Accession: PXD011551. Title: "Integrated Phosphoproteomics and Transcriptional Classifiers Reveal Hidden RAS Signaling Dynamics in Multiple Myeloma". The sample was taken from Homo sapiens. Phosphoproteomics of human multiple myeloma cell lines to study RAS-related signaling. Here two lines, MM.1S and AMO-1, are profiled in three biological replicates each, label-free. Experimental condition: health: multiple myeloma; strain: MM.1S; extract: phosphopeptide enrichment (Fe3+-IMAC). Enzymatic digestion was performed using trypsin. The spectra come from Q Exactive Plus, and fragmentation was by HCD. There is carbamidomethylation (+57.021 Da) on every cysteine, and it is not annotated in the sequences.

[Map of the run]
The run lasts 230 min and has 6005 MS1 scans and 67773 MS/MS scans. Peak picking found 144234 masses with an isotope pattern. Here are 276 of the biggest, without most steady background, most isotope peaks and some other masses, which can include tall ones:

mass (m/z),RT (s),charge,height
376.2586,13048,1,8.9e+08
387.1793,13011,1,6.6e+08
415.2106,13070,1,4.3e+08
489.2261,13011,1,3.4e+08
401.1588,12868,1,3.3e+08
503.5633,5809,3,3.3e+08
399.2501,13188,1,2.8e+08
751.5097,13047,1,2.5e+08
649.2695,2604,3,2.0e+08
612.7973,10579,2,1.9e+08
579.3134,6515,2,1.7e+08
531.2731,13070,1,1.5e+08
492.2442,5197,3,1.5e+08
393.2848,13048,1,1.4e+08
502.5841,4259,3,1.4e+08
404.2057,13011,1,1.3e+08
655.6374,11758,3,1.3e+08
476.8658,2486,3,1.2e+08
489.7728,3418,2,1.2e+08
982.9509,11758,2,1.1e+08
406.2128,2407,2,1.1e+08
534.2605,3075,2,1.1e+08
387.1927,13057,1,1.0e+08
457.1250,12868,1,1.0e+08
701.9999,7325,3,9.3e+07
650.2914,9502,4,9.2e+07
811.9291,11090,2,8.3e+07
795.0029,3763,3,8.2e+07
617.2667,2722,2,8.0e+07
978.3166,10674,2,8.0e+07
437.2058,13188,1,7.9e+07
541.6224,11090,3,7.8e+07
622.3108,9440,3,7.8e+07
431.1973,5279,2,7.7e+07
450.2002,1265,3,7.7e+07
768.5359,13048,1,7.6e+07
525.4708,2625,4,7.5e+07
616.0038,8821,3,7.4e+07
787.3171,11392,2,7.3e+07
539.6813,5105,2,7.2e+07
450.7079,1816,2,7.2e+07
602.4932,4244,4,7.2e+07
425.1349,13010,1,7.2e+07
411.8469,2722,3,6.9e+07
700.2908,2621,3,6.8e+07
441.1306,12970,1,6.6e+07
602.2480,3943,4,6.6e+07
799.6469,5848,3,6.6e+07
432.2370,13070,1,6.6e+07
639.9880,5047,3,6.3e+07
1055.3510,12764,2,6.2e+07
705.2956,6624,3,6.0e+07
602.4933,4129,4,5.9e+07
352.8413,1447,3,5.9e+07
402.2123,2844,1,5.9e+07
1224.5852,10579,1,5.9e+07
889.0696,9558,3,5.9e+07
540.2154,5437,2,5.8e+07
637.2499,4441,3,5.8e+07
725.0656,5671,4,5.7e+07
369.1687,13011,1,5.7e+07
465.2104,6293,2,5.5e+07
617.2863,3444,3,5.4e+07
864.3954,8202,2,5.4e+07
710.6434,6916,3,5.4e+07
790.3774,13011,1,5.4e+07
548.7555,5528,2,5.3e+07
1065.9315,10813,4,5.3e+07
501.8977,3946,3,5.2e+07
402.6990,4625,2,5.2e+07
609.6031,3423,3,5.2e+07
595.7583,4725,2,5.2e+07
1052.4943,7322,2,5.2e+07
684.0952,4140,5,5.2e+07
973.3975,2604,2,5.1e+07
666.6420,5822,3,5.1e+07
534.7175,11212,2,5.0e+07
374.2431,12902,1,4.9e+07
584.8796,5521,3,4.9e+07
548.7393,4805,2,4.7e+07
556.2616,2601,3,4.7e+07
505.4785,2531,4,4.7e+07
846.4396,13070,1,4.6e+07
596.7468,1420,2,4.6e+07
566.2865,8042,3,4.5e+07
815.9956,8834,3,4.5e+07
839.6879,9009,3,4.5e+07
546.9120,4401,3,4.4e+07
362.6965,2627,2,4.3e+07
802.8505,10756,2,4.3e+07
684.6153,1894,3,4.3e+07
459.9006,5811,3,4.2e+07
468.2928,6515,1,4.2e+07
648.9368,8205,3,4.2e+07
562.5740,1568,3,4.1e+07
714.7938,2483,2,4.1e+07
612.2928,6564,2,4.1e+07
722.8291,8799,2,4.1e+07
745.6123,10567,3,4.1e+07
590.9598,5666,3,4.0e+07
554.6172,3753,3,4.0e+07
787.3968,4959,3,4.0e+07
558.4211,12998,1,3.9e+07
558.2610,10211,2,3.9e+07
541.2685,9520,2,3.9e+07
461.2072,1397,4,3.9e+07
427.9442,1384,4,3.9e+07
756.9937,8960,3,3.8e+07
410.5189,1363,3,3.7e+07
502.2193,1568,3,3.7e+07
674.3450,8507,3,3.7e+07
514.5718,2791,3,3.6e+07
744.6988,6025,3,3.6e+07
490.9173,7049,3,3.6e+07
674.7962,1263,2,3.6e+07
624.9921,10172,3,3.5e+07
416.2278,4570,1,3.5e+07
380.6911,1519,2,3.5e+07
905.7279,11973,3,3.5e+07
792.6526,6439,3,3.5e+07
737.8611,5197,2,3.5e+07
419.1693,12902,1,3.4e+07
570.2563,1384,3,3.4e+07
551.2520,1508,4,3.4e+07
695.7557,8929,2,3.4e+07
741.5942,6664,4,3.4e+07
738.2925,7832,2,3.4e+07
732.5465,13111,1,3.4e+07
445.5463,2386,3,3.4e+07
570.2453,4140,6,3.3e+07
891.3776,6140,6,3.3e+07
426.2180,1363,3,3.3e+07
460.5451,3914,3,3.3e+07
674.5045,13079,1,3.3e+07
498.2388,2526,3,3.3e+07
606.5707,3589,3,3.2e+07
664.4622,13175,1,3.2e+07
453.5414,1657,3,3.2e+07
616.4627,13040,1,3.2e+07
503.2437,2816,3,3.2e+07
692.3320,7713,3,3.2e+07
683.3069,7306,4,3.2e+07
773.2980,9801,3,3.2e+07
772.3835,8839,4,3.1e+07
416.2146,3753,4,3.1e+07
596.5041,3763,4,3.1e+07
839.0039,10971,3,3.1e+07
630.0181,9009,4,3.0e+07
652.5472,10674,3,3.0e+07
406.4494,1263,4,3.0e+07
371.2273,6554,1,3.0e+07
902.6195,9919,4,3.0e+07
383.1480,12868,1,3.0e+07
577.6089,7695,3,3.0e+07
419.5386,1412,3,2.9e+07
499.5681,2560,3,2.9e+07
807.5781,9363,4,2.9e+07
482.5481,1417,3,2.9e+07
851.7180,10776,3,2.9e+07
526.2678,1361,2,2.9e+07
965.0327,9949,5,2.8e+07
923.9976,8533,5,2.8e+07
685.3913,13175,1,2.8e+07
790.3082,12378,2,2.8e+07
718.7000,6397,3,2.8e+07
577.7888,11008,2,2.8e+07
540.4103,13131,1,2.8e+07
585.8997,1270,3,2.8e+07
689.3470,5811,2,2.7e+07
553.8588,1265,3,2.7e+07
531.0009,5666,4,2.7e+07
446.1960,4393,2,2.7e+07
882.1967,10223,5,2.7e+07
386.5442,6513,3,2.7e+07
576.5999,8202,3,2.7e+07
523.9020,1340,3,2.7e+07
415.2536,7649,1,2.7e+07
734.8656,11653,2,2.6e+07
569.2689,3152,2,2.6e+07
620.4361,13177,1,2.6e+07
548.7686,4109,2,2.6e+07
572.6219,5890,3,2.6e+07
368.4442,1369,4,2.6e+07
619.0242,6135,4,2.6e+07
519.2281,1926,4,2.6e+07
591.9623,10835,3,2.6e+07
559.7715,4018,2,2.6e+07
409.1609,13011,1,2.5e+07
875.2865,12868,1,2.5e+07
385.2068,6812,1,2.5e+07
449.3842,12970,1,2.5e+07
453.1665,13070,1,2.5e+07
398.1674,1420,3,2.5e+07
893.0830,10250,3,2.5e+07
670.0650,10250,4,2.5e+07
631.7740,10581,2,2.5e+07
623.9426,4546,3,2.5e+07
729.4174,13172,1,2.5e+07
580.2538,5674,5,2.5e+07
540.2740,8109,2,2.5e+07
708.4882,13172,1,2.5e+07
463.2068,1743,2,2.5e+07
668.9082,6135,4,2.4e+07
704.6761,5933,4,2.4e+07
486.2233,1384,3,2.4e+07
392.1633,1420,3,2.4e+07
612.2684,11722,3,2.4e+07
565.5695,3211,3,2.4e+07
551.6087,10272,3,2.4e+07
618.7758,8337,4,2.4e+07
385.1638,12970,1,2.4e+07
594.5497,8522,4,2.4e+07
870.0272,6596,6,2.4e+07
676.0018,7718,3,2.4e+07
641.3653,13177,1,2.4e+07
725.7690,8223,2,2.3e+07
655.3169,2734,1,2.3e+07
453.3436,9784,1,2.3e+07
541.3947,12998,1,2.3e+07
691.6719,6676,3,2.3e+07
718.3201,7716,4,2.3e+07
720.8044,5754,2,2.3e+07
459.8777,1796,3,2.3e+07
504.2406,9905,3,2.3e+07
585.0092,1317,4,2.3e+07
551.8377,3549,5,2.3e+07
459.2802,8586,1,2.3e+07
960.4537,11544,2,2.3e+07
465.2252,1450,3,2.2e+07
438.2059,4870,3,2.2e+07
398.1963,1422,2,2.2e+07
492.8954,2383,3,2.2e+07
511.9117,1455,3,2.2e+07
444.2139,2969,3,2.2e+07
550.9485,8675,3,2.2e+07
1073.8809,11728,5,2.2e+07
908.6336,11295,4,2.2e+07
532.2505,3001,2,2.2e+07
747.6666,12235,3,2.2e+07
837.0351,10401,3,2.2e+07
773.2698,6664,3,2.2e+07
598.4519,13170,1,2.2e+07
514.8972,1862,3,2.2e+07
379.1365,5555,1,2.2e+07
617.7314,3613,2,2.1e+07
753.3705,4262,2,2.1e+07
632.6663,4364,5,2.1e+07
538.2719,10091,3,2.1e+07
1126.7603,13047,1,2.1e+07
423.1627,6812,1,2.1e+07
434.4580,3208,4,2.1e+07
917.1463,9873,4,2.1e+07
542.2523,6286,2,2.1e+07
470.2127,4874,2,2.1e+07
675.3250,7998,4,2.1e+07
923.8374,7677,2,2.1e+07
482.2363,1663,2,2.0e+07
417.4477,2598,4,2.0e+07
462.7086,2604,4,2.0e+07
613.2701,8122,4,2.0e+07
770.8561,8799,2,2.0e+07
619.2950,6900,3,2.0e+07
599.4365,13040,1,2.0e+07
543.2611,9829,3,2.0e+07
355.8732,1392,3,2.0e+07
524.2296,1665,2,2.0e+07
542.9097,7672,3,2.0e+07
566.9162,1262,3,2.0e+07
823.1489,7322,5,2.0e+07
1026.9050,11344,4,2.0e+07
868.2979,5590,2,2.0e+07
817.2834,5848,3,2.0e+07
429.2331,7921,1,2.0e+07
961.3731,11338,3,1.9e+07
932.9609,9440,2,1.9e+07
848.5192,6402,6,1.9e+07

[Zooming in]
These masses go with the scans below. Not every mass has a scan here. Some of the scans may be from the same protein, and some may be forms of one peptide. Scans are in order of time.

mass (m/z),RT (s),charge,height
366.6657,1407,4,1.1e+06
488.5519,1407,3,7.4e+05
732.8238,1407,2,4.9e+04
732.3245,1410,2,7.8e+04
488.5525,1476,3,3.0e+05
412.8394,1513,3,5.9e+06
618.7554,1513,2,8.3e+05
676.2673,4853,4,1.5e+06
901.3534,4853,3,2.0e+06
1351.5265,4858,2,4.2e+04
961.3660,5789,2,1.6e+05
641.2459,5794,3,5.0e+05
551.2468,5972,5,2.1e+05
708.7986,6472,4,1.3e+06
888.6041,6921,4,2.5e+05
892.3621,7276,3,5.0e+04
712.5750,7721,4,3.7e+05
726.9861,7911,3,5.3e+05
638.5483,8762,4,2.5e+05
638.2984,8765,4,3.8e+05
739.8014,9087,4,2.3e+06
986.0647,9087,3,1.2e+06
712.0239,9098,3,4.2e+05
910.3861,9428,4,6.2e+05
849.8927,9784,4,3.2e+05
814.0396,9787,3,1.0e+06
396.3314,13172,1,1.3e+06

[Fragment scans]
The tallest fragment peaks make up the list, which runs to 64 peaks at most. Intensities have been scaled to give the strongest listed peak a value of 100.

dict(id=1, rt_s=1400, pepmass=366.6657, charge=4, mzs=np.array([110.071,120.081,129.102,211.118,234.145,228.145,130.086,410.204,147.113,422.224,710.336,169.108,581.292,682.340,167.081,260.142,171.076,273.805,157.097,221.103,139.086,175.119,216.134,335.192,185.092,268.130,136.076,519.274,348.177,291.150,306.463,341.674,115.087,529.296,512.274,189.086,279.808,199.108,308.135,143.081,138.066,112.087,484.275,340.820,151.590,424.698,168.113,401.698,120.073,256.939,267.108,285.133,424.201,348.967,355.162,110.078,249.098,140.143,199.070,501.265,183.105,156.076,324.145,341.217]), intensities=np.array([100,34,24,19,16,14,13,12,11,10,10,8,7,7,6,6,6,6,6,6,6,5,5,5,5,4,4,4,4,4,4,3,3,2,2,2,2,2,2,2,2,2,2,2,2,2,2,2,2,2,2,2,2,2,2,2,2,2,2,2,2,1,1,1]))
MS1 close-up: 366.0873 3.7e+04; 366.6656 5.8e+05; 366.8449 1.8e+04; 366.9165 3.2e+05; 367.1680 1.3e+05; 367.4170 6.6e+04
Proposed peptides:
  ARHFS[Phospho]EHPSTSK - very strong
Identified fragments:
110.07 imm. H
112.09 imm. R-NH3
120.08 imm. F
129.10 y1-H2O
130.09 y1-NH3
147.11 y1
157.10 internal PS-CO
167.08 internal PS-H2O
171.08 internal ST-H2O
183.11 b3^2
185.09 internal PS
189.09 internal ST
211.12 b2-NH3
216.13 y2-H2O
228.15 b2
234.15 y2
249.10 internal EH-H2O
260.14 y5^2
267.11 internal EH
285.13 internal HF
291.15 b5-H3PO4^2
335.19 y3
348.18 b3-NH3
422.22 y4
424.20 b7-H3PO4^2
484.28 a4
501.27 y5-H2O
512.27 b4
519.27 y5
581.29 b5-H3PO4
710.34 b6-H3PO4

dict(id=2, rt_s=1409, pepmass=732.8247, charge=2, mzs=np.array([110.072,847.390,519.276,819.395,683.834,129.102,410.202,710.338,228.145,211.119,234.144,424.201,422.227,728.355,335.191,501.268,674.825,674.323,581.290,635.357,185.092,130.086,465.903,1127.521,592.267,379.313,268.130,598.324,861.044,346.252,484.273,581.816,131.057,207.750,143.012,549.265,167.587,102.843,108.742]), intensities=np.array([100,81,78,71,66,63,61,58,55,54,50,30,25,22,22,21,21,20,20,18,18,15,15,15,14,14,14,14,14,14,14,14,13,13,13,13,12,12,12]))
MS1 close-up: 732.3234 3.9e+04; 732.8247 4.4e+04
Proposed peptides:
  ARHFS[Phospho]EHPSTSK isolated at M+1 - very strong
Identified fragments:
110.07 imm. H
129.10 y1-H2O
130.09 y1-NH3
185.09 internal PS
211.12 b2-NH3
228.15 b2
234.14 y2
335.19 y3
422.23 y4
424.20 b7-H3PO4^2
501.27 y5-H2O
519.28 y5
581.29 b5-H3PO4
710.34 b6-H3PO4
847.39 b7-H3PO4

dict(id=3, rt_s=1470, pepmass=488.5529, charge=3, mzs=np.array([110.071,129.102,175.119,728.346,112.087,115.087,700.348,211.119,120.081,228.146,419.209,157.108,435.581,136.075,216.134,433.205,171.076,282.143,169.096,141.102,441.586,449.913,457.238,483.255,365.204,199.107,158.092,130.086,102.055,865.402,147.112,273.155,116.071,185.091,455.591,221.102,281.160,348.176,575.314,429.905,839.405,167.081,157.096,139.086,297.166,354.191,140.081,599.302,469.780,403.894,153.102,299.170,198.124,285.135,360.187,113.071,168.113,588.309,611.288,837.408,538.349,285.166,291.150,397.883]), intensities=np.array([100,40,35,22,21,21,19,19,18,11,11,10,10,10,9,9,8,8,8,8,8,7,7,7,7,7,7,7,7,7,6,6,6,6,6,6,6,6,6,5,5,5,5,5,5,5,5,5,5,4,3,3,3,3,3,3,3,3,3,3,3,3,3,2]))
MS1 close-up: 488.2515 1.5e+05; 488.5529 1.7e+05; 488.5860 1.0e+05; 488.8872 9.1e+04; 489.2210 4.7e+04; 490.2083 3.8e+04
Proposed peptides:
  ARHFSEHPS[Phospho]TSK - moderate
  ARHFSEHPSTS[Phospho]K - very weak
  ARHFSEHPST[Phospho]SK - very weak
Same sequence; the site is what is uncertain.
Identified fragments, assuming the first:
102.06 imm. E
110.07 imm. H
112.09 imm. R-NH3
120.08 imm. F
129.10 y1-H2O
130.09 y1-NH3
147.11 y1
211.12 b2-NH3
216.13 y2-H2O
228.15 b2
291.15 b5-H2O^2
348.18 b3-NH3
365.20 b3
433.21 b7^2
599.30 b5
700.35 a6
728.35 b6
837.41 a7
865.40 b7

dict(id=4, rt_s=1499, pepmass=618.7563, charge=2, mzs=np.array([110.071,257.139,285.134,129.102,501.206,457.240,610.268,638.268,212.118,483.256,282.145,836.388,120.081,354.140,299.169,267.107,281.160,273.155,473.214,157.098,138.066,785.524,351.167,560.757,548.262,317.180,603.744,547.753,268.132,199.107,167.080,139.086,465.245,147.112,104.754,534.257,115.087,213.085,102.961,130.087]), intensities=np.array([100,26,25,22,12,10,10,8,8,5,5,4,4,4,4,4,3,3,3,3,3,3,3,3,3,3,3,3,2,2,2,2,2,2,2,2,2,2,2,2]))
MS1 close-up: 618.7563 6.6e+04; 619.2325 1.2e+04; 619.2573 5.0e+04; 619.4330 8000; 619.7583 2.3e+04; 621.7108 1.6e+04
Proposed peptides:
  HFSEHPSTS[Phospho]K - weak
  HFSEHPS[Phospho]TSK - very weak
  HFSEHPST[Phospho]SK - very weak
Same sequence; the site is what is uncertain.
Identified fragments, assuming the first:
110.07 imm. H
120.08 imm. F
129.10 y1-H2O
130.09 y1-NH3
147.11 y1
257.14 a2
267.11 internal EH
285.13 b2
317.18 y3-H3PO4
354.14 internal SEH
473.21 a4
501.21 b4
638.27 b5

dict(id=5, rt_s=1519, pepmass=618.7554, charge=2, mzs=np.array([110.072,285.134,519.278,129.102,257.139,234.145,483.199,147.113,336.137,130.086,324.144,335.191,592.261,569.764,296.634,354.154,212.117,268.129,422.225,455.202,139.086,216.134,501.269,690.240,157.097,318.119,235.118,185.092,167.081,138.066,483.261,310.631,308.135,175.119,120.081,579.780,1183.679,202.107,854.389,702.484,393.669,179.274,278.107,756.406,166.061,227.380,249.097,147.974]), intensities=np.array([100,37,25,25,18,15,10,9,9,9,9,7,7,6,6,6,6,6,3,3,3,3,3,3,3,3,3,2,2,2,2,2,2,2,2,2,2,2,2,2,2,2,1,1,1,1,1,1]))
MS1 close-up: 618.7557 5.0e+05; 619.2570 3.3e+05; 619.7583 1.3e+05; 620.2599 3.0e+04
Compared with scan 1, this peptide measures about 227.14 Da lighter. Recurring here: scan 1's y1, y2, y3, y4 and y5. Moved by the same mass: that scan's b4 to 285.13 (b2 here).
Proposed peptides:
  HFS[Phospho]EHPSTSK - very strong
Identified fragments:
110.07 imm. H
120.08 imm. F
129.10 y1-H2O
130.09 y1-NH3
147.11 y1
157.10 internal PS-CO
167.08 internal PS-H2O
185.09 internal PS
216.13 y2-H2O
234.15 y2
235.12 internal HP
257.14 a2
285.13 b2
310.63 b5-H3PO4^2
335.19 y3
354.15 b3-H3PO4
422.23 y4
483.20 b4-H3PO4
501.27 y5-H2O
519.28 y5
569.76 p-H3PO4^2

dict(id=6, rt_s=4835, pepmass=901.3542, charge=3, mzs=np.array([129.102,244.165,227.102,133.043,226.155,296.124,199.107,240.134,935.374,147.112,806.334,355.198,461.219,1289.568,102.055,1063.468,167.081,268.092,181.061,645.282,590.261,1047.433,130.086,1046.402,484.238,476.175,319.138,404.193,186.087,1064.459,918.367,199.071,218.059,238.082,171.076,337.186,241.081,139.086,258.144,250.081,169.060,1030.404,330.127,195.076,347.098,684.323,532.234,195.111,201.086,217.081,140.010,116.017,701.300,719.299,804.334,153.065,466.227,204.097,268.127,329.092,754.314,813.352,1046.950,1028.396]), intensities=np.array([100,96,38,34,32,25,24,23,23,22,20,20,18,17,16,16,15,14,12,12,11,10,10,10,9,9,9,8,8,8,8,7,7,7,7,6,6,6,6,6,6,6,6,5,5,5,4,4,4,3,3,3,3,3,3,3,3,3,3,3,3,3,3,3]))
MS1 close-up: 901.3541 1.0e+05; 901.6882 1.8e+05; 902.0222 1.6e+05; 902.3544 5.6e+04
Proposed peptides:
  ESS[Phospho]PEKEAEEGCPEKESEEGCPK - strong
  ES[Phospho]SPEKEAEEGCPEKESEEGCPK - very weak
Same sequence; the site is what is uncertain.
Identified fragments, assuming the first:
102.06 a1
129.10 y1-H2O
130.09 y1-NH3
133.04 imm. C(cam)
147.11 y1
199.07 b2-H2O
217.08 b2
226.16 y2-H2O
244.17 y2
329.09 internal EGC-H2O
330.13 internal EAE
337.19 internal PEK-H2O
347.10 internal EGC
355.20 internal PEK
404.19 y3
461.22 y4
484.24 internal PEKE
532.23 y9^2
590.26 y5
645.28 y11^2
684.32 internal PEKEAE
701.30 y6-H2O
719.30 y6
806.33 y7
918.37 y16^2
935.37 y8
1046.95 y18^2
1063.47 y9
1289.57 y11

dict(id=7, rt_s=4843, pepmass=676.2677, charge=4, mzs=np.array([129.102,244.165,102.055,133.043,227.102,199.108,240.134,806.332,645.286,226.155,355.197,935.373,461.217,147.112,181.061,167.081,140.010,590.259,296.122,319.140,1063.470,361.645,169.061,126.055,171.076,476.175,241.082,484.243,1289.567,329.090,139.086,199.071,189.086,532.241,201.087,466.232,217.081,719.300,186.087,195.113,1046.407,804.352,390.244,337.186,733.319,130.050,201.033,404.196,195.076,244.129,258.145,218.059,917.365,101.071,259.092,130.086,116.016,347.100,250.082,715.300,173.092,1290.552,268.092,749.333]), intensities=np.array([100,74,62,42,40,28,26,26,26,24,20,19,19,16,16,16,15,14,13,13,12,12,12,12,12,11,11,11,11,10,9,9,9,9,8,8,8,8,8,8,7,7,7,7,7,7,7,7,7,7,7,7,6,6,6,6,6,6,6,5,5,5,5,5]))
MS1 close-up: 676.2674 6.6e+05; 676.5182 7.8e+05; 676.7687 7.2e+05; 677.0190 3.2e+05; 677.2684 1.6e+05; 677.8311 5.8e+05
The same neutral mass as scan 6, in a different charge state and at about the same time. Shared peaks include that scan's y5, y6, y7, y8, y9, y9^2, y11 and y11^2.
Proposed peptides:
  ESS[Phospho]PEKEAEEGCPEKESEEGCPK - strong
Identified fragments:
102.06 a1
129.10 y1-H2O
130.09 y1-NH3
133.04 imm. C(cam)
147.11 y1
189.09 a2
199.07 b2-H2O
217.08 b2
226.16 y2-H2O
244.17 y2
329.09 internal EGC-H2O
337.19 internal PEK-H2O
347.10 internal EGC
355.20 internal PEK
404.20 y3
461.22 y4
532.24 y9^2
590.26 y5
645.29 y11^2
719.30 y6
806.33 y7
917.37 y8-H2O
935.37 y8
1063.47 y9
1289.57 y11

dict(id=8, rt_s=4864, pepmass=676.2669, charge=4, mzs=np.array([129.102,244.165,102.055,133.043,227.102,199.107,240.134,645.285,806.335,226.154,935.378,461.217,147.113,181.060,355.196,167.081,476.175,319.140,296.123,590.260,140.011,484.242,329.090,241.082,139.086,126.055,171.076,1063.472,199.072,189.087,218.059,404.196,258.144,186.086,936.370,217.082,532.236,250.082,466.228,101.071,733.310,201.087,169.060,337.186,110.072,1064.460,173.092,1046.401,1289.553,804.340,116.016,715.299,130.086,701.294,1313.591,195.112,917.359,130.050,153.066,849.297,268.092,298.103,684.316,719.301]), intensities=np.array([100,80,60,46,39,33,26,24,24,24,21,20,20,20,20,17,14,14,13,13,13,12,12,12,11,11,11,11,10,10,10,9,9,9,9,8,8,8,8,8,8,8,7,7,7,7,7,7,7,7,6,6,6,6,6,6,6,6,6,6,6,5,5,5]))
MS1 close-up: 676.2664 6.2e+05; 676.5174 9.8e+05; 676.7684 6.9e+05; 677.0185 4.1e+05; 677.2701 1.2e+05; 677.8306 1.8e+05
The same neutral mass as scan 6, in a different charge state and at about the same time. The peaks in common include that scan's y4, y5, y6, y7, y8, y9, y9^2 and y11^2.
Proposed peptides:
  ESS[Phospho]PEKEAEEGCPEKESEEGCPK - strong
Identified fragments:
102.06 a1
129.10 y1-H2O
130.09 y1-NH3
133.04 imm. C(cam)
147.11 y1
189.09 a2
199.07 b2-H2O
217.08 b2
226.15 y2-H2O
244.17 y2
337.19 internal PEK-H2O
355.20 internal PEK
404.20 y3
461.22 y4
484.24 internal PEKE
532.24 y9^2
590.26 y5
645.29 y11^2
684.32 internal PEKEAE
701.29 y6-H2O
719.30 y6
806.34 y7
849.30 b7-H2O
917.36 y8-H2O
935.38 y8
1063.47 y9

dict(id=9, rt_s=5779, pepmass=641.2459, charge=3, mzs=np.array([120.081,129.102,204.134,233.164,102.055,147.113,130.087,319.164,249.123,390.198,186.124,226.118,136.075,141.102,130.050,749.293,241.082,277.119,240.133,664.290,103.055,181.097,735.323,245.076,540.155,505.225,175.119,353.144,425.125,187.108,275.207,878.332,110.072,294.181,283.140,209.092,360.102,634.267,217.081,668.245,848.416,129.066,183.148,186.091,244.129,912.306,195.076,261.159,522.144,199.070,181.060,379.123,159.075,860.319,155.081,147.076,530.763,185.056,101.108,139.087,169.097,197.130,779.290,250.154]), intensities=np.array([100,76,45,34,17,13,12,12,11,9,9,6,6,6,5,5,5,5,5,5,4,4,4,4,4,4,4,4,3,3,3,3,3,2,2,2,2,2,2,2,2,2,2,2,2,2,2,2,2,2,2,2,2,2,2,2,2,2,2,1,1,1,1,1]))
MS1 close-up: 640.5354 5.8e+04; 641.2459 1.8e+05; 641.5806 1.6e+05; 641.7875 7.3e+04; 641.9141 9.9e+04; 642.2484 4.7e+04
Proposed peptides:
  LFEES[Phospho]DDKEDEDADGK - very strong
Identified fragments:
101.11 imm. K
102.06 imm. E
120.08 imm. F
129.10 y1-H2O
130.09 y1-NH3
147.11 y1
186.12 y2-H2O
187.11 y2-NH3
204.13 y2
217.08 internal ED-CO
233.16 a2
244.13 internal DK
245.08 internal ED
249.12 internal FE-CO
261.16 b2
277.12 internal FE
319.16 y3
360.10 internal DED
390.20 b3
505.23 y5
634.27 y6
749.29 y7
860.32 y8-H2O
878.33 y8

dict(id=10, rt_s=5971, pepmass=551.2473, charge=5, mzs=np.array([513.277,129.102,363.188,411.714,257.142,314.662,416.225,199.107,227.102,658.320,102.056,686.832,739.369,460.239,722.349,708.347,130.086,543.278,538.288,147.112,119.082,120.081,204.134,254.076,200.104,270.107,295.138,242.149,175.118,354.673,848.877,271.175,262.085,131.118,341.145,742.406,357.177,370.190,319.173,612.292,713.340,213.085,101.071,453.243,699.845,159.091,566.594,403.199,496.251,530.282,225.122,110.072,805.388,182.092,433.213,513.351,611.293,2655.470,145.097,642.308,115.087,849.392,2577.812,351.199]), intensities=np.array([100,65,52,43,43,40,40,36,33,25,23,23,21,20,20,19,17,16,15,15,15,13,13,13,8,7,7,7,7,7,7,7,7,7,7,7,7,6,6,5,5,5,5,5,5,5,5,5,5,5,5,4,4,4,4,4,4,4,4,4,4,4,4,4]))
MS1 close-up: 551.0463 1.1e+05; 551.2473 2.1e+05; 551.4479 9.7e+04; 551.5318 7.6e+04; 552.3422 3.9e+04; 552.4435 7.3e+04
Proposed peptides:
  RREEGPPPPSPDGASS[Phospho]DAEPEPPSGR isolated at M+1 - weak
  RREEGPPPPSPDGAS[Phospho]SDAEPEPPSGR isolated at M+1 - very weak
Same sequence; the site is what is uncertain.
Identified fragments, assuming the first:
102.06 imm. E
175.12 y1
199.11 internal EP-CO
200.10 y4-NH3^2
213.09 internal PD
227.10 internal EP
257.14 y5^2
270.11 internal PDG
314.66 b5^2
319.17 y3
341.15 internal PDGA
354.67 b6-NH3^2
363.19 b6^2
370.19 y7^2
403.20 b7-NH3^2
411.71 b7^2
416.23 y4
460.24 b8^2
496.25 y5-NH3
513.28 y5
543.28 b10-H2O^2
611.29 b5-NH3
612.29 b5-NH3 M+1
658.32 b12^2
686.83 b13^2
708.35 b6-NH3
713.34 b14-H2O^2
722.35 b14^2
739.37 y7
805.39 b7-NH3

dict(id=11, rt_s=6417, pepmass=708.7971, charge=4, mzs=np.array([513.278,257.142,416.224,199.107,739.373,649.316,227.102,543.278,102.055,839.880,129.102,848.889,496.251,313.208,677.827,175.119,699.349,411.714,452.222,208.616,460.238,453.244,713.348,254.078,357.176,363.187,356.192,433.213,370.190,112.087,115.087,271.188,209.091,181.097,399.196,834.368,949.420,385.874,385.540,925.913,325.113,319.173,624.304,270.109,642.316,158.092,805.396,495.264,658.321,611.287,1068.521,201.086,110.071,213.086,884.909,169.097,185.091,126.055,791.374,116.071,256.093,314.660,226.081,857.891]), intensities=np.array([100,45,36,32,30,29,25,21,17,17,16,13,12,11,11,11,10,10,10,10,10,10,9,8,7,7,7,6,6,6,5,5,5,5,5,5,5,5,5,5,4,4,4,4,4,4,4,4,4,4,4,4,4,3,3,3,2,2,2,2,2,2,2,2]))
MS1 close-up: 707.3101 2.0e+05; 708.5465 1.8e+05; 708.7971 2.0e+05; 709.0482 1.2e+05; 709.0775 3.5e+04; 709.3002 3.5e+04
Proposed peptides:
  RREEGPPPPS[Phospho]PDGASS[Phospho]DAEPEPPSGR isolated at M+1 - weak
  RREEGPPPPS[Phospho]PDGAS[Phospho]SDAEPEPPSGR isolated at M+1 - weak
Same sequence; the site is what is uncertain.
Identified fragments, assuming the first:
102.06 imm. E
112.09 imm. R-NH3
158.09 y1-NH3
175.12 y1
185.09 internal PS
199.11 internal EP-CO
201.09 internal AE
208.62 y4^2
209.09 internal EP-H2O
213.09 internal PD
227.10 internal EP
257.14 y5^2
270.11 internal PDG
313.21 b2
314.66 b5^2
319.17 y3
363.19 b6^2
370.19 y7^2
399.20 y4-NH3
411.71 b7^2
416.22 y4
460.24 b8^2
495.26 y5-H2O
496.25 y5-NH3
513.28 y5
543.28 b10-H3PO4^2
611.29 b5-NH3
624.30 y6-H2O
642.32 y6
649.32 b12-H3PO4^2
677.83 b13-H3PO4^2
713.35 b14-H3PO4^2
739.37 y7
805.40 b7-NH3

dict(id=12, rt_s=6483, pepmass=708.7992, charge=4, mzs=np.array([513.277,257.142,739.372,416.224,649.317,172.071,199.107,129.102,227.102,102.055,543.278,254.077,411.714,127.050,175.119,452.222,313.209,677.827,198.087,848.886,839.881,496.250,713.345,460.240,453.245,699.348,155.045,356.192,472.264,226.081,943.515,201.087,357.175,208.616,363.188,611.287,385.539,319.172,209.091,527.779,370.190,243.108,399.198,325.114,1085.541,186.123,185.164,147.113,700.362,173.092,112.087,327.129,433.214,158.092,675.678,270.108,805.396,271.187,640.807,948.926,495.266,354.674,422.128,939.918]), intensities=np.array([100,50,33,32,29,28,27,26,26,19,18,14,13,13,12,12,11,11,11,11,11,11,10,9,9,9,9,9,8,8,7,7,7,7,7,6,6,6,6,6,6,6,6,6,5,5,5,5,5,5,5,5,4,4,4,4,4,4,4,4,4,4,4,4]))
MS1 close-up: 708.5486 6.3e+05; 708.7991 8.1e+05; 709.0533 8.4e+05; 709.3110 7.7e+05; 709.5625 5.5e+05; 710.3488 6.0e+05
Proposed peptides:
  RREEGPPPPS[Phospho]PDGASS[Phospho]DAEPEPPSGR isolated at M+1 - weak
  RREEGPPPPS[Phospho]PDGAS[Phospho]SDAEPEPPSGR isolated at M+1 - weak
Same sequence; the site is what is uncertain.
Identified fragments, assuming the first:
102.06 imm. E
112.09 imm. R-NH3
158.09 y1-NH3
173.09 internal AE-CO
175.12 y1
199.11 internal EP-CO
201.09 internal AE
208.62 y4^2
209.09 internal EP-H2O
227.10 internal EP
257.14 y5^2
270.11 internal PDG
313.21 b2
319.17 y3
354.67 b6-NH3^2
363.19 b6^2
370.19 y7^2
399.20 y4-NH3
411.71 b7^2
416.22 y4
460.24 b8^2
495.27 y5-H2O
496.25 y5-NH3
513.28 y5
543.28 b10-H3PO4^2
611.29 b5-NH3
649.32 b12-H3PO4^2
677.83 b13-H3PO4^2
713.35 b14-H3PO4^2
739.37 y7
805.40 b7-NH3
1085.54 b10-H3PO4

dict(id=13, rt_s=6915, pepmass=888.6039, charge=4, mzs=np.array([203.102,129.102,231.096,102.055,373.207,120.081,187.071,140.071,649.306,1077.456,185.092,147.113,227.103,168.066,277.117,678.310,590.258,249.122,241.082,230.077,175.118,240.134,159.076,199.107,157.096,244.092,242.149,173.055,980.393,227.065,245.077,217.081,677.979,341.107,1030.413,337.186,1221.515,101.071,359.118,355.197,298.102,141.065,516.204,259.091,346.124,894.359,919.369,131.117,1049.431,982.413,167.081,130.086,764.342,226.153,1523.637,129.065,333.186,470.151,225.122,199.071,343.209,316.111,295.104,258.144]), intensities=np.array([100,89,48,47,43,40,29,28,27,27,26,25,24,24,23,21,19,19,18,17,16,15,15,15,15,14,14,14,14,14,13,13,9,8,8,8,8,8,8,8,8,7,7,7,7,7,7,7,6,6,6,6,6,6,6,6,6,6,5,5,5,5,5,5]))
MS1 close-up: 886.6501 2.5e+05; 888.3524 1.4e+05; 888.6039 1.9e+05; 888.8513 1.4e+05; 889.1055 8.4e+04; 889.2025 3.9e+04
Proposed peptides:
  TEDGGEFEEGASENNAKESS[Phospho]PEKEAEEGCPEK isolated at M+1 - very weak
  TEDGGEFEEGASENNAKES[Phospho]SPEKEAEEGCPEK isolated at M+1 - very weak
  TEDGGEFEEGAS[Phospho]ENNAKESSPEKEAEEGCPEK isolated at M+1 - very weak
Same sequence; the site is what is uncertain.
Identified fragments, assuming the first:
102.06 imm. E
120.08 imm. F
129.10 y1-H2O
130.09 y1-NH3
147.11 y1
203.10 a2
230.08 internal DGG
231.10 b2
244.09 internal GGE
258.14 y2-H2O
298.10 internal EEG-H2O
316.11 internal EEG
346.12 b3
355.20 y3-H2O
359.12 internal EDGG
373.21 y3
590.26 y5
1030.41 y9-H2O

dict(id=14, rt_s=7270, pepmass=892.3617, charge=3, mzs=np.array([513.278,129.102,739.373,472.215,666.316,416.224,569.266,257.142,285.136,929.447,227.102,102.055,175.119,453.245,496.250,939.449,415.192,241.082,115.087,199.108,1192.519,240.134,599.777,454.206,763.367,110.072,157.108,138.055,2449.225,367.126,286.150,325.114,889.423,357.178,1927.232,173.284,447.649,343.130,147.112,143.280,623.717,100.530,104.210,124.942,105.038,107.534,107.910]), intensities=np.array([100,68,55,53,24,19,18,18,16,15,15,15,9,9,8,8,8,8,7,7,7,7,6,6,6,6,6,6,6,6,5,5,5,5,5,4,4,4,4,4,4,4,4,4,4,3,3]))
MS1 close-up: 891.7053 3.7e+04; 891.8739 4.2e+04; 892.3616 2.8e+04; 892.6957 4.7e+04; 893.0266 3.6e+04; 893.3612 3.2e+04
Proposed peptides:
  REEGPPPPS[Phospho]PDGASS[Phospho]DAEPEPPSGR - weak
  REEGPPPPS[Phospho]PDGAS[Phospho]SDAEPEPPSGR - weak
Same sequence; the site is what is uncertain.
Identified fragments, assuming the first:
102.06 imm. E
157.11 y1-H2O
175.12 y1
199.11 internal EP-CO
227.10 internal EP
257.14 y5^2
285.14 b5^2
286.15 b2
415.19 b3
416.22 y4
454.21 b4-H2O
472.22 b4
496.25 y5-NH3
513.28 y5
569.27 b5
599.78 b12-H3PO4^2
666.32 b6
739.37 y7
763.37 b7
929.45 b9-H3PO4
939.45 y9

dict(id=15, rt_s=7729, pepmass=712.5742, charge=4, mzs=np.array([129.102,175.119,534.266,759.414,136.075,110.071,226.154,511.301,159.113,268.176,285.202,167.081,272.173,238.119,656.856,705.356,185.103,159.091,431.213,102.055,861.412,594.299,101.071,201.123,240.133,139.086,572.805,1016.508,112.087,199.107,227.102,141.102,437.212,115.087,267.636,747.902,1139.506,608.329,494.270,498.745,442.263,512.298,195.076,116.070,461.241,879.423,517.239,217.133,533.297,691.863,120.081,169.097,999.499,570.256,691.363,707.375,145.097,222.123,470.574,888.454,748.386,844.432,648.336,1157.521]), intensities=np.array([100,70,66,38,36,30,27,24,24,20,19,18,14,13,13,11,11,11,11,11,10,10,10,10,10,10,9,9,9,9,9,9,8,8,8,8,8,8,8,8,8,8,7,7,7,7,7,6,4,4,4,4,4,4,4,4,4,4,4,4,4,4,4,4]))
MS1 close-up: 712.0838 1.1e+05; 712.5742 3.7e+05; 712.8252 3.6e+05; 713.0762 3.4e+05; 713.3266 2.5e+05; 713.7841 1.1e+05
Proposed peptides:
  KRPEPSS[Phospho]DYDLS[Phospho]PAKQEPKPFDR - weak
  KRPEPS[Phospho]SDYDLS[Phospho]PAKQEPKPFDR - very weak
  KRPEPSSDY[Phospho]DLS[Phospho]PAKQEPKPFDR - very weak
Same sequence; the site is what is uncertain.
Identified fragments, assuming the first:
101.07 imm. Q
102.06 imm. E
112.09 imm. R-NH3
120.08 imm. F
136.08 imm. Y
141.10 internal PA-CO
169.10 internal PA
175.12 y1
199.11 internal PE-CO
226.15 internal PK
227.10 internal PE
267.64 y4^2
268.18 b2-NH3
285.20 b2
437.21 y3
494.27 b4-NH3
511.30 b4
517.24 y4-NH3
534.27 y4
572.81 y9^2
608.33 y10^2
648.34 y11-NH3^2
656.86 y11^2
691.36 y12-H3PO4^2
691.86 y12-H3PO4^2 M+1
747.90 y13-H3PO4^2
759.41 y6
879.42 b8-H3PO4
888.45 y7
999.50 y8-NH3
1016.51 y8
1157.52 b19^2

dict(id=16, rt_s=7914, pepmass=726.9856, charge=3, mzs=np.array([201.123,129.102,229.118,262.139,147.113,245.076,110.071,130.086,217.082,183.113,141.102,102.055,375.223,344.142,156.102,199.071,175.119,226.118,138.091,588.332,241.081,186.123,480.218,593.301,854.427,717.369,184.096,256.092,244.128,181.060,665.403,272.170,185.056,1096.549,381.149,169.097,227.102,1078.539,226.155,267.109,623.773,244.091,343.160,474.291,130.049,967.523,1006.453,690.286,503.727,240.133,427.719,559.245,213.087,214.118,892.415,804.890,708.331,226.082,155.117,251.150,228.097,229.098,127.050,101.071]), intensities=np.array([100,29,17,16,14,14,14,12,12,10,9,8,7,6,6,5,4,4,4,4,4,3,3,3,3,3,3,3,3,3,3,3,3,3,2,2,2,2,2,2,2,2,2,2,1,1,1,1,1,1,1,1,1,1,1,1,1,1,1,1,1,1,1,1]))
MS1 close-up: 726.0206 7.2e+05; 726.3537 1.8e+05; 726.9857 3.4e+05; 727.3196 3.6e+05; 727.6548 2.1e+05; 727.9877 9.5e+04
Proposed peptides:
  DLDEEGS[Phospho]EKELHENVLDK - very strong
Identified fragments:
102.06 imm. E
110.07 imm. H
129.10 y1-H2O
130.09 y1-NH3
147.11 y1
186.12 internal NV-CO
201.12 a2
214.12 internal NV
217.08 internal DE-CO
226.08 internal EN-H2O
229.12 b2
244.09 internal EN
244.13 y2-H2O
245.08 internal DE
251.15 internal LH
262.14 y2
267.11 internal HE
343.16 internal ENV
344.14 b3
375.22 y3
381.15 internal HEN
427.72 y7^2
474.29 y4
480.22 internal HENV
588.33 y5
717.37 y6
804.89 y14-H3PO4^2
854.43 y7
967.52 y8
1078.54 y9-H2O
1096.55 y9

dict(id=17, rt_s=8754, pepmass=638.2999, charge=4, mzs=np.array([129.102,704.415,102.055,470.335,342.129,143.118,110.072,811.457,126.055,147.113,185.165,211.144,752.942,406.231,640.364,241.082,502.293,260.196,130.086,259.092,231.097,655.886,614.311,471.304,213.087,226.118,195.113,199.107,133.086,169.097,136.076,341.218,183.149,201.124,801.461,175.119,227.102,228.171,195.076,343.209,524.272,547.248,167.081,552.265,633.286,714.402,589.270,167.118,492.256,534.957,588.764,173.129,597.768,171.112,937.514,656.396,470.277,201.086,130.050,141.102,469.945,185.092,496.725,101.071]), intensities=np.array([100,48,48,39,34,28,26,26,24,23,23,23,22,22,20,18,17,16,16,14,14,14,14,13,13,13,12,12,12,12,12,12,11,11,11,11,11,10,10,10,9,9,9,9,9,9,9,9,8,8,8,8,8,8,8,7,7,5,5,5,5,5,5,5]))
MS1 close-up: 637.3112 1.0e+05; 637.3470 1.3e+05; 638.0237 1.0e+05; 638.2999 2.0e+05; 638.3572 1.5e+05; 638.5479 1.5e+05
Proposed peptides:
  KVS[Phospho]GDSSHTETTAEEVPEDPLLK isolated at M+1 - very weak
  KVSGDSS[Phospho]HTETTAEEVPEDPLLK isolated at M+1 - very weak
  KVSGDS[Phospho]SHTETTAEEVPEDPLLK isolated at M+1 - very weak
  KVSGDSSHT[Phospho]ETTAEEVPEDPLLK isolated at M+1 - very weak
Same sequence; the site is what is uncertain.
Identified fragments, assuming the first:
102.06 imm. E
110.07 imm. H
129.10 y1-H2O
130.09 y1-NH3
147.11 y1
211.14 b2-NH3
228.17 b2
260.20 y2
342.13 internal PED
406.23 y7^2
470.34 y4
552.27 internal PEDPL
714.40 y6
811.46 y7

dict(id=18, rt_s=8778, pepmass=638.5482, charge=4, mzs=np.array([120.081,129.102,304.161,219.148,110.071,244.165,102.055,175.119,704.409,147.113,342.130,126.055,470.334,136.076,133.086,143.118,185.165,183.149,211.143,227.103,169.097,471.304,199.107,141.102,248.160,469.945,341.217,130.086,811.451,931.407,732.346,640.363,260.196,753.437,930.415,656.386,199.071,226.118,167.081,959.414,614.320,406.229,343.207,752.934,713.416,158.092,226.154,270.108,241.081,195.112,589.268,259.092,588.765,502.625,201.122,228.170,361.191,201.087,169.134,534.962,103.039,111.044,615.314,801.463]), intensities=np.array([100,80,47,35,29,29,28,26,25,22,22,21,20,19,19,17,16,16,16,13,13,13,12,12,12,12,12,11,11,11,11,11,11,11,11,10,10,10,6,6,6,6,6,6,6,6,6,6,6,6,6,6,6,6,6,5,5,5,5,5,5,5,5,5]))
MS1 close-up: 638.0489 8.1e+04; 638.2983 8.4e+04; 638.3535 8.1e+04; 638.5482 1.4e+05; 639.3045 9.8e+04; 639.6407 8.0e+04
Proposed peptides:
  KVS[Phospho]GDSSHTETTAEEVPEDPLLK isolated at M+2 - very weak
  KVSGDSS[Phospho]HTETTAEEVPEDPLLK isolated at M+2 - very weak
  KVSGDS[Phospho]SHTETTAEEVPEDPLLK isolated at M+2 - very weak
  KVSGDSSHT[Phospho]ETTAEEVPEDPLLK isolated at M+2 - very weak
Same sequence; the site is what is uncertain.
Identified fragments, assuming the first:
102.06 imm. E
110.07 imm. H
129.10 y1-H2O
130.09 y1-NH3
147.11 y1
211.14 b2-NH3
228.17 b2
260.20 y2
406.23 y7^2
470.33 y4
811.45 y7

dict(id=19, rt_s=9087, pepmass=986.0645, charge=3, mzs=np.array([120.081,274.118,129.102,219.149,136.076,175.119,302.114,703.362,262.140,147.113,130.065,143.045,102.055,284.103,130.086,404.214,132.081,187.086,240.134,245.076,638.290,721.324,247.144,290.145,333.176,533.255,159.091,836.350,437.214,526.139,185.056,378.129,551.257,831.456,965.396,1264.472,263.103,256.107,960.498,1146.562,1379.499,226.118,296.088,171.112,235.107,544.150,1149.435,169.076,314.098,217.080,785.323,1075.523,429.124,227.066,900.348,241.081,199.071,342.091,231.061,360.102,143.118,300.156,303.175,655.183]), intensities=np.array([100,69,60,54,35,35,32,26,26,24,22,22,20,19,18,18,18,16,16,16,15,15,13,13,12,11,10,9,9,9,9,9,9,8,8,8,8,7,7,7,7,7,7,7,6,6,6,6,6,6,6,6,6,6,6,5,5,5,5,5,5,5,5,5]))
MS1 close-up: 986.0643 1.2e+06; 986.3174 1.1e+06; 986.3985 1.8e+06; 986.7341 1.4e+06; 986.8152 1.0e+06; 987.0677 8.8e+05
Proposed peptides:
  VFDDES[Phospho]DEKEDEEYADEKGLEAADK - moderate
  VFDDESDEKEDEEY[Phospho]ADEKGLEAADK - very weak
Same sequence; the site is what is uncertain.
Identified fragments, assuming the first:
102.06 imm. E
120.08 imm. F
129.10 y1-H2O
130.09 y1-NH3
136.08 imm. Y
147.11 y1
219.15 a2
247.14 b2
262.14 y2
300.16 internal GLE
333.18 y3
342.09 internal DDE-H2O
360.10 internal DDE
378.13 internal FDD
404.21 y4
533.26 y5
703.36 y7
831.46 y8
960.50 y9
1075.52 y10
1146.56 y11

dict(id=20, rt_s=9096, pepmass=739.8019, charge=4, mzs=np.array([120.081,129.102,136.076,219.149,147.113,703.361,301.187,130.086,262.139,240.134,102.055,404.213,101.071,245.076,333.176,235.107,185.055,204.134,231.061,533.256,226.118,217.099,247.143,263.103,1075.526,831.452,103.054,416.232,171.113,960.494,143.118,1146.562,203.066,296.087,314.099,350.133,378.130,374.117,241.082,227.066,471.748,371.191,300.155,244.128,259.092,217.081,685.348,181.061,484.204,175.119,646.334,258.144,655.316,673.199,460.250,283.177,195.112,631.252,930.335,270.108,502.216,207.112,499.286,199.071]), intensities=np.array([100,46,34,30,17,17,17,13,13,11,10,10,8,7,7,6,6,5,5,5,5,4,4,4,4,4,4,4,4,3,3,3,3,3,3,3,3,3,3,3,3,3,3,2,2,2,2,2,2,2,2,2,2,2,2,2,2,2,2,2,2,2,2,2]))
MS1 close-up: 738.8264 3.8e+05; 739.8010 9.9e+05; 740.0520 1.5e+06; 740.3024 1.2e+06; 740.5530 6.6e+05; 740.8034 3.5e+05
Proposed peptides:
  VFDDES[Phospho]DEKEDEEYADEKGLEAADK - very strong
Identified fragments:
102.06 imm. E
120.08 imm. F
129.10 y1-H2O
130.09 y1-NH3
136.08 imm. Y
143.12 internal GL-CO
147.11 y1
171.11 internal GL
203.07 internal DD-CO
207.11 internal YA-CO
217.08 internal DE-CO
219.15 a2
227.07 internal DE-H2O
231.06 internal DD
235.11 internal YA
240.13 internal EK-H2O
241.08 internal EE-H2O
244.13 y2-H2O
245.08 internal DE
247.14 b2
258.14 internal EK
259.09 internal EE
262.14 y2
263.10 internal FD
300.16 internal GLE
333.18 y3
350.13 internal YAD
371.19 internal GLEA
374.12 internal EDE
378.13 internal FDD
404.21 y4
416.23 y8^2
471.75 y9-H2O^2
502.22 internal DEKE
533.26 y5
646.33 y6
655.32 y12^2
685.35 y7-H2O
703.36 y7
831.45 y8
960.49 y9
1075.53 y10
1146.56 y11

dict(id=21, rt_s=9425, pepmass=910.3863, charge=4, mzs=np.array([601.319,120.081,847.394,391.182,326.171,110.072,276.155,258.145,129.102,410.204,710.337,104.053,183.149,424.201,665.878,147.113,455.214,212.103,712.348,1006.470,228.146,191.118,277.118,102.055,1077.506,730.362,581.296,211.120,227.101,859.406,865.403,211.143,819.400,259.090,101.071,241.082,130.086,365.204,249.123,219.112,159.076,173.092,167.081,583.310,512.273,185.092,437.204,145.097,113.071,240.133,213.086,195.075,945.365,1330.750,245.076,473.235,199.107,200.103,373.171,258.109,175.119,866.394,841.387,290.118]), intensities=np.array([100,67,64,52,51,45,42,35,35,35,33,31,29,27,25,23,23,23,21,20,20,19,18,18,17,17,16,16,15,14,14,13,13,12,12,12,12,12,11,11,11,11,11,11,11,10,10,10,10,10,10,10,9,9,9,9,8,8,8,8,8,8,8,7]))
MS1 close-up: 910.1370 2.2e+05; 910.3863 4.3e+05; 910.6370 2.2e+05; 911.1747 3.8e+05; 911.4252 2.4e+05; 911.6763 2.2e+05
Proposed peptides:
  ARHFS[Phospho]EHPSTS[Phospho]KMNAQETATGMAFEEPIDEK isolated at M+2 - very weak
  ARHFS[Phospho]EHPS[Phospho]TSKMNAQETATGMAFEEPIDEK isolated at M+2 - very weak
  ARHFS[Phospho]EHPST[Phospho]SKMNAQETATGMAFEEPIDEK isolated at M+2 - very weak
  ARHFS[Phospho]EHPSTSKMNAQET[Phospho]ATGMAFEEPIDEK isolated at M+2 - very weak
Same sequence; the site is what is uncertain.
Identified fragments, assuming the first:
101.07 imm. Q
102.06 imm. E
104.05 imm. M
110.07 imm. H
120.08 imm. F
129.10 y1-H2O
130.09 y1-NH3
145.10 internal TA-CO
147.11 y1
159.08 internal TG
167.08 internal PS-H2O
173.09 internal TA
183.15 internal PI-CO
185.09 internal PS
191.12 internal AF-CO
199.11 internal EP-CO
200.10 internal AQ
211.12 b2-NH3
211.14 internal PI
219.11 internal AF
227.10 internal EP
228.15 b2
241.08 internal EE-H2O
245.08 internal DE
249.12 internal FE-CO
258.11 internal QE
258.15 y2-H2O
259.09 internal EE
276.16 y2
277.12 internal FE
290.12 internal TGM
326.17 internal PID
365.20 b3
373.17 y3-H2O
391.18 y3
424.20 b7-H3PO4^2
455.21 internal EPID
512.27 b4
581.30 b5-H3PO4
583.31 y5-H2O
601.32 y5
710.34 b6-H3PO4
712.35 y6-H2O
730.36 y6
841.39 y7-H2O
847.39 b7-H3PO4
859.41 y7
945.37 b7
1006.47 y8
1077.51 y9

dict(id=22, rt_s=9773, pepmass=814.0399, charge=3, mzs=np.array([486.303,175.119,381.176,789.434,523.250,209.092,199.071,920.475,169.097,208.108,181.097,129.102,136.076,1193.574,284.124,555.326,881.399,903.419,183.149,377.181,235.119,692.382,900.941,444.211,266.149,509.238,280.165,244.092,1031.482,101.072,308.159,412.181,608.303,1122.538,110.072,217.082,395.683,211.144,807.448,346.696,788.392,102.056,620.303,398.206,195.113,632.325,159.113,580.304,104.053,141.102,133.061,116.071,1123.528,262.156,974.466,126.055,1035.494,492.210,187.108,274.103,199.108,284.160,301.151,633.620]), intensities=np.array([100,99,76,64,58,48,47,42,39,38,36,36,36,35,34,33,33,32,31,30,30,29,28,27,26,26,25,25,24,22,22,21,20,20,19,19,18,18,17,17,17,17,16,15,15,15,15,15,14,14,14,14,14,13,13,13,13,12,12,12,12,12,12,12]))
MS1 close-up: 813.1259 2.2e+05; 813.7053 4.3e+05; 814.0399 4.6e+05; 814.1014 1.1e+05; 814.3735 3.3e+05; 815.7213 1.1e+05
Proposed peptides:
  QPVSEPPADQVASDMPHS[Phospho]PTLR isolated at M+1 - strong
Identified fragments:
101.07 a1
102.06 imm. E
104.05 imm. M
110.07 imm. H
141.10 internal PA-CO
159.11 internal VS-CO
169.10 internal PA
175.12 y1
181.10 internal PT-H2O
187.11 internal VS
195.11 internal PP
199.07 internal SE-H2O
199.11 internal PT
208.11 b2-H2O
209.09 b2-NH3
217.08 internal SE
235.12 internal PH
244.09 internal DQ
266.15 internal PPA
274.10 internal ASD
284.12 internal PAD
284.16 internal PVS
308.16 b3-NH3
346.70 y6-H3PO4^2
381.18 internal PPAD
395.68 y6^2
412.18 internal PADQ
444.21 y7^2
486.30 y4
509.24 internal PPADQ
523.25 b5-H2O
555.33 y5-H3PO4
608.30 internal PPADQV
620.30 b6-H2O
692.38 y6-H3PO4
788.39 b8-H2O
789.43 y7-H3PO4
900.94 y17-H3PO4^2
903.42 b9-H2O
920.48 y8-H3PO4
1031.48 b10-H2O
1035.49 y9-H3PO4
1122.54 y10-H3PO4
1193.57 y11-H3PO4

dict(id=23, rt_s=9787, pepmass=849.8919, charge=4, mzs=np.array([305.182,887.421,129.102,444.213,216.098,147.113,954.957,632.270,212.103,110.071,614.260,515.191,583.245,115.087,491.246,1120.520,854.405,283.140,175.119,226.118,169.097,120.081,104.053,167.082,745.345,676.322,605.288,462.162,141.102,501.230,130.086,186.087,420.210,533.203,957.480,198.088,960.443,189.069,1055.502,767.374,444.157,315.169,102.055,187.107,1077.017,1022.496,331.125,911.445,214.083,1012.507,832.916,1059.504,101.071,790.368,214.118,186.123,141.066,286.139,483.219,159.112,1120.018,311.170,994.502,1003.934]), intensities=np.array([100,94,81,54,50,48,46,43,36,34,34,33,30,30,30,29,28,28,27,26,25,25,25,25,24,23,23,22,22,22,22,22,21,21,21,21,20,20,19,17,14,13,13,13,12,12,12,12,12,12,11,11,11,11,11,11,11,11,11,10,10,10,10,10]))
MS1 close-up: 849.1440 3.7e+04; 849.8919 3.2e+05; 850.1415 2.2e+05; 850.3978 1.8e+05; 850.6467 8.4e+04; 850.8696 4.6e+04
Proposed peptides:
  MGGTDAVITNVSGSVSSAGRPASAS[Phospho]PAPNANADGTK isolated at M+1 - weak
  MGGTDAVITNVSGSVSS[Phospho]AGRPASASPAPNANADGTK isolated at M+1 - very weak
  MGGTDAVITNVSGSVSSAGRPAS[Phospho]ASPAPNANADGTK isolated at M+1 - very weak
Same sequence; the site is what is uncertain.
Identified fragments, assuming the first:
104.05 imm. M
129.10 y1-H2O
130.09 y1-NH3
141.10 internal PA-CO
147.11 y1
159.11 internal VS-CO
169.10 internal PA
186.09 internal NA
186.12 internal NV-CO
187.11 internal VS
189.07 b2
198.09 internal TN-H2O
212.10 internal PN
214.12 internal NV
216.10 internal TN
283.14 internal APN
286.14 internal DAV
305.18 y3
315.17 internal TNV
331.13 internal GGTD
420.21 y4
444.16 b5-H2O
444.21 y9^2
462.16 b5
491.25 y5
515.19 b6-H2O
533.20 b6
583.25 internal PNANAD
605.29 y6
614.26 b7-H2O
632.27 b7
676.32 y7
745.35 b8
790.37 y8
887.42 y9
911.45 y20-H3PO4^2
954.96 y21-H3PO4^2
960.44 b10
1003.93 y21^2
1055.50 y11
1059.50 b11

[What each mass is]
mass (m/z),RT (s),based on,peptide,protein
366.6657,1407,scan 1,ARHFS[Phospho]EHPSTSK,HTATSF1
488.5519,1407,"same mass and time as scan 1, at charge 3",ARHFS[Phospho]EHPSTSK,HTATSF1
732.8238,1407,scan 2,ARHFS[Phospho]EHPSTSK isolated at M+1,HTATSF1
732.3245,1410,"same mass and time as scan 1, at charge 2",ARHFS[Phospho]EHPSTSK,HTATSF1
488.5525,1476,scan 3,ARHFSEHPS[Phospho]TSK (site uncertain),HTATSF1
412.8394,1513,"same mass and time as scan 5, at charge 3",HFS[Phospho]EHPSTSK,HTATSF1
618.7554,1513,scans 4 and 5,HFS[Phospho]EHPSTSK,HTATSF1
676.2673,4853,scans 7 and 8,ESS[Phospho]PEKEAEEGCPEKESEEGCPK,HTATSF1
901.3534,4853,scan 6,ESS[Phospho]PEKEAEEGCPEKESEEGCPK (site uncertain),HTATSF1
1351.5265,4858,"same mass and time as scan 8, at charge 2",ESS[Phospho]PEKEAEEGCPEKESEEGCPK,HTATSF1
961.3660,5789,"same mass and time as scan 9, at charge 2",LFEES[Phospho]DDKEDEDADGK,HTATSF1
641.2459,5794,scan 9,LFEES[Phospho]DDKEDEDADGK,HTATSF1
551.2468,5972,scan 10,RREEGPPPPSPDGASS[Phospho]DAEPEPPSGR isolated at M+1 (site uncertain),SMC4
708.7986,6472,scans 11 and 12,RREEGPPPPS[Phospho]PDGASS[Phospho]DAEPEPPSGR isolated at M+1 (site uncertain),SMC4
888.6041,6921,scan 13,TEDGGEFEEGASENNAKESS[Phospho]PEKEAEEGCPEK isolated at M+1 (only a guess),"HTATSF1, if the peptide is right"
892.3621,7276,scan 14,REEGPPPPS[Phospho]PDGASS[Phospho]DAEPEPPSGR (site uncertain),SMC4
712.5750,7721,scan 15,KRPEPSS[Phospho]DYDLS[Phospho]PAKQEPKPFDR (site uncertain),BCOR
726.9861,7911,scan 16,DLDEEGS[Phospho]EKELHENVLDK,HTATSF1
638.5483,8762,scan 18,KVS[Phospho]GDSSHTETTAEEVPEDPLLK isolated at M+2 (only a guess),"BCOR, if the peptide is right"
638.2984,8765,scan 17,KVS[Phospho]GDSSHTETTAEEVPEDPLLK isolated at M+1 (only a guess),"BCOR, if the peptide is right"
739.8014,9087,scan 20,VFDDES[Phospho]DEKEDEEYADEKGLEAADK,HTATSF1
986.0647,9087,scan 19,VFDDES[Phospho]DEKEDEEYADEKGLEAADK (site uncertain),HTATSF1
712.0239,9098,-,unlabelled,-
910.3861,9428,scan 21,ARHFS[Phospho]EHPSTS[Phospho]KMNAQETATGMAFEEPIDEK isolated at M+2 (only a guess),"HTATSF1, if the peptide is right"
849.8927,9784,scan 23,MGGTDAVITNVSGSVSSAGRPASAS[Phospho]PAPNANADGTK isolated at M+1 (site uncertain),BCOR
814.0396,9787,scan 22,QPVSEPPADQVASDMPHS[Phospho]PTLR isolated at M+1,BCOR
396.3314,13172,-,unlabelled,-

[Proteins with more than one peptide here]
- Scans 1, 2, 3, 4, 5, 6, 7, 8, 9, 16, 19 and 20: 6 peptides of 17S U2 SnRNP complex component HTATSF1 (HTATSF1, O43719). These scans cover residues 399-410, 451-473, 573-590, 637-661 and 672-687 of its 755 residues. Scans 13 and 21 may belong here too.
- Scans 10, 11, 12 and 14: 2 peptides of Structural maintenance of chromosomes protein 4 (SMC4, Q9NTJ3). These scans cover residues 13-38 of its 1288 residues.
- Scans 15, 22 and 23: 3 peptides of BCL-6 corepressor (BCOR, Q6W2J9). These scans cover residues 547-582, 1110-1131 and 1399-1421 of its 1755 residues. Scans 17 and 18 may belong here too.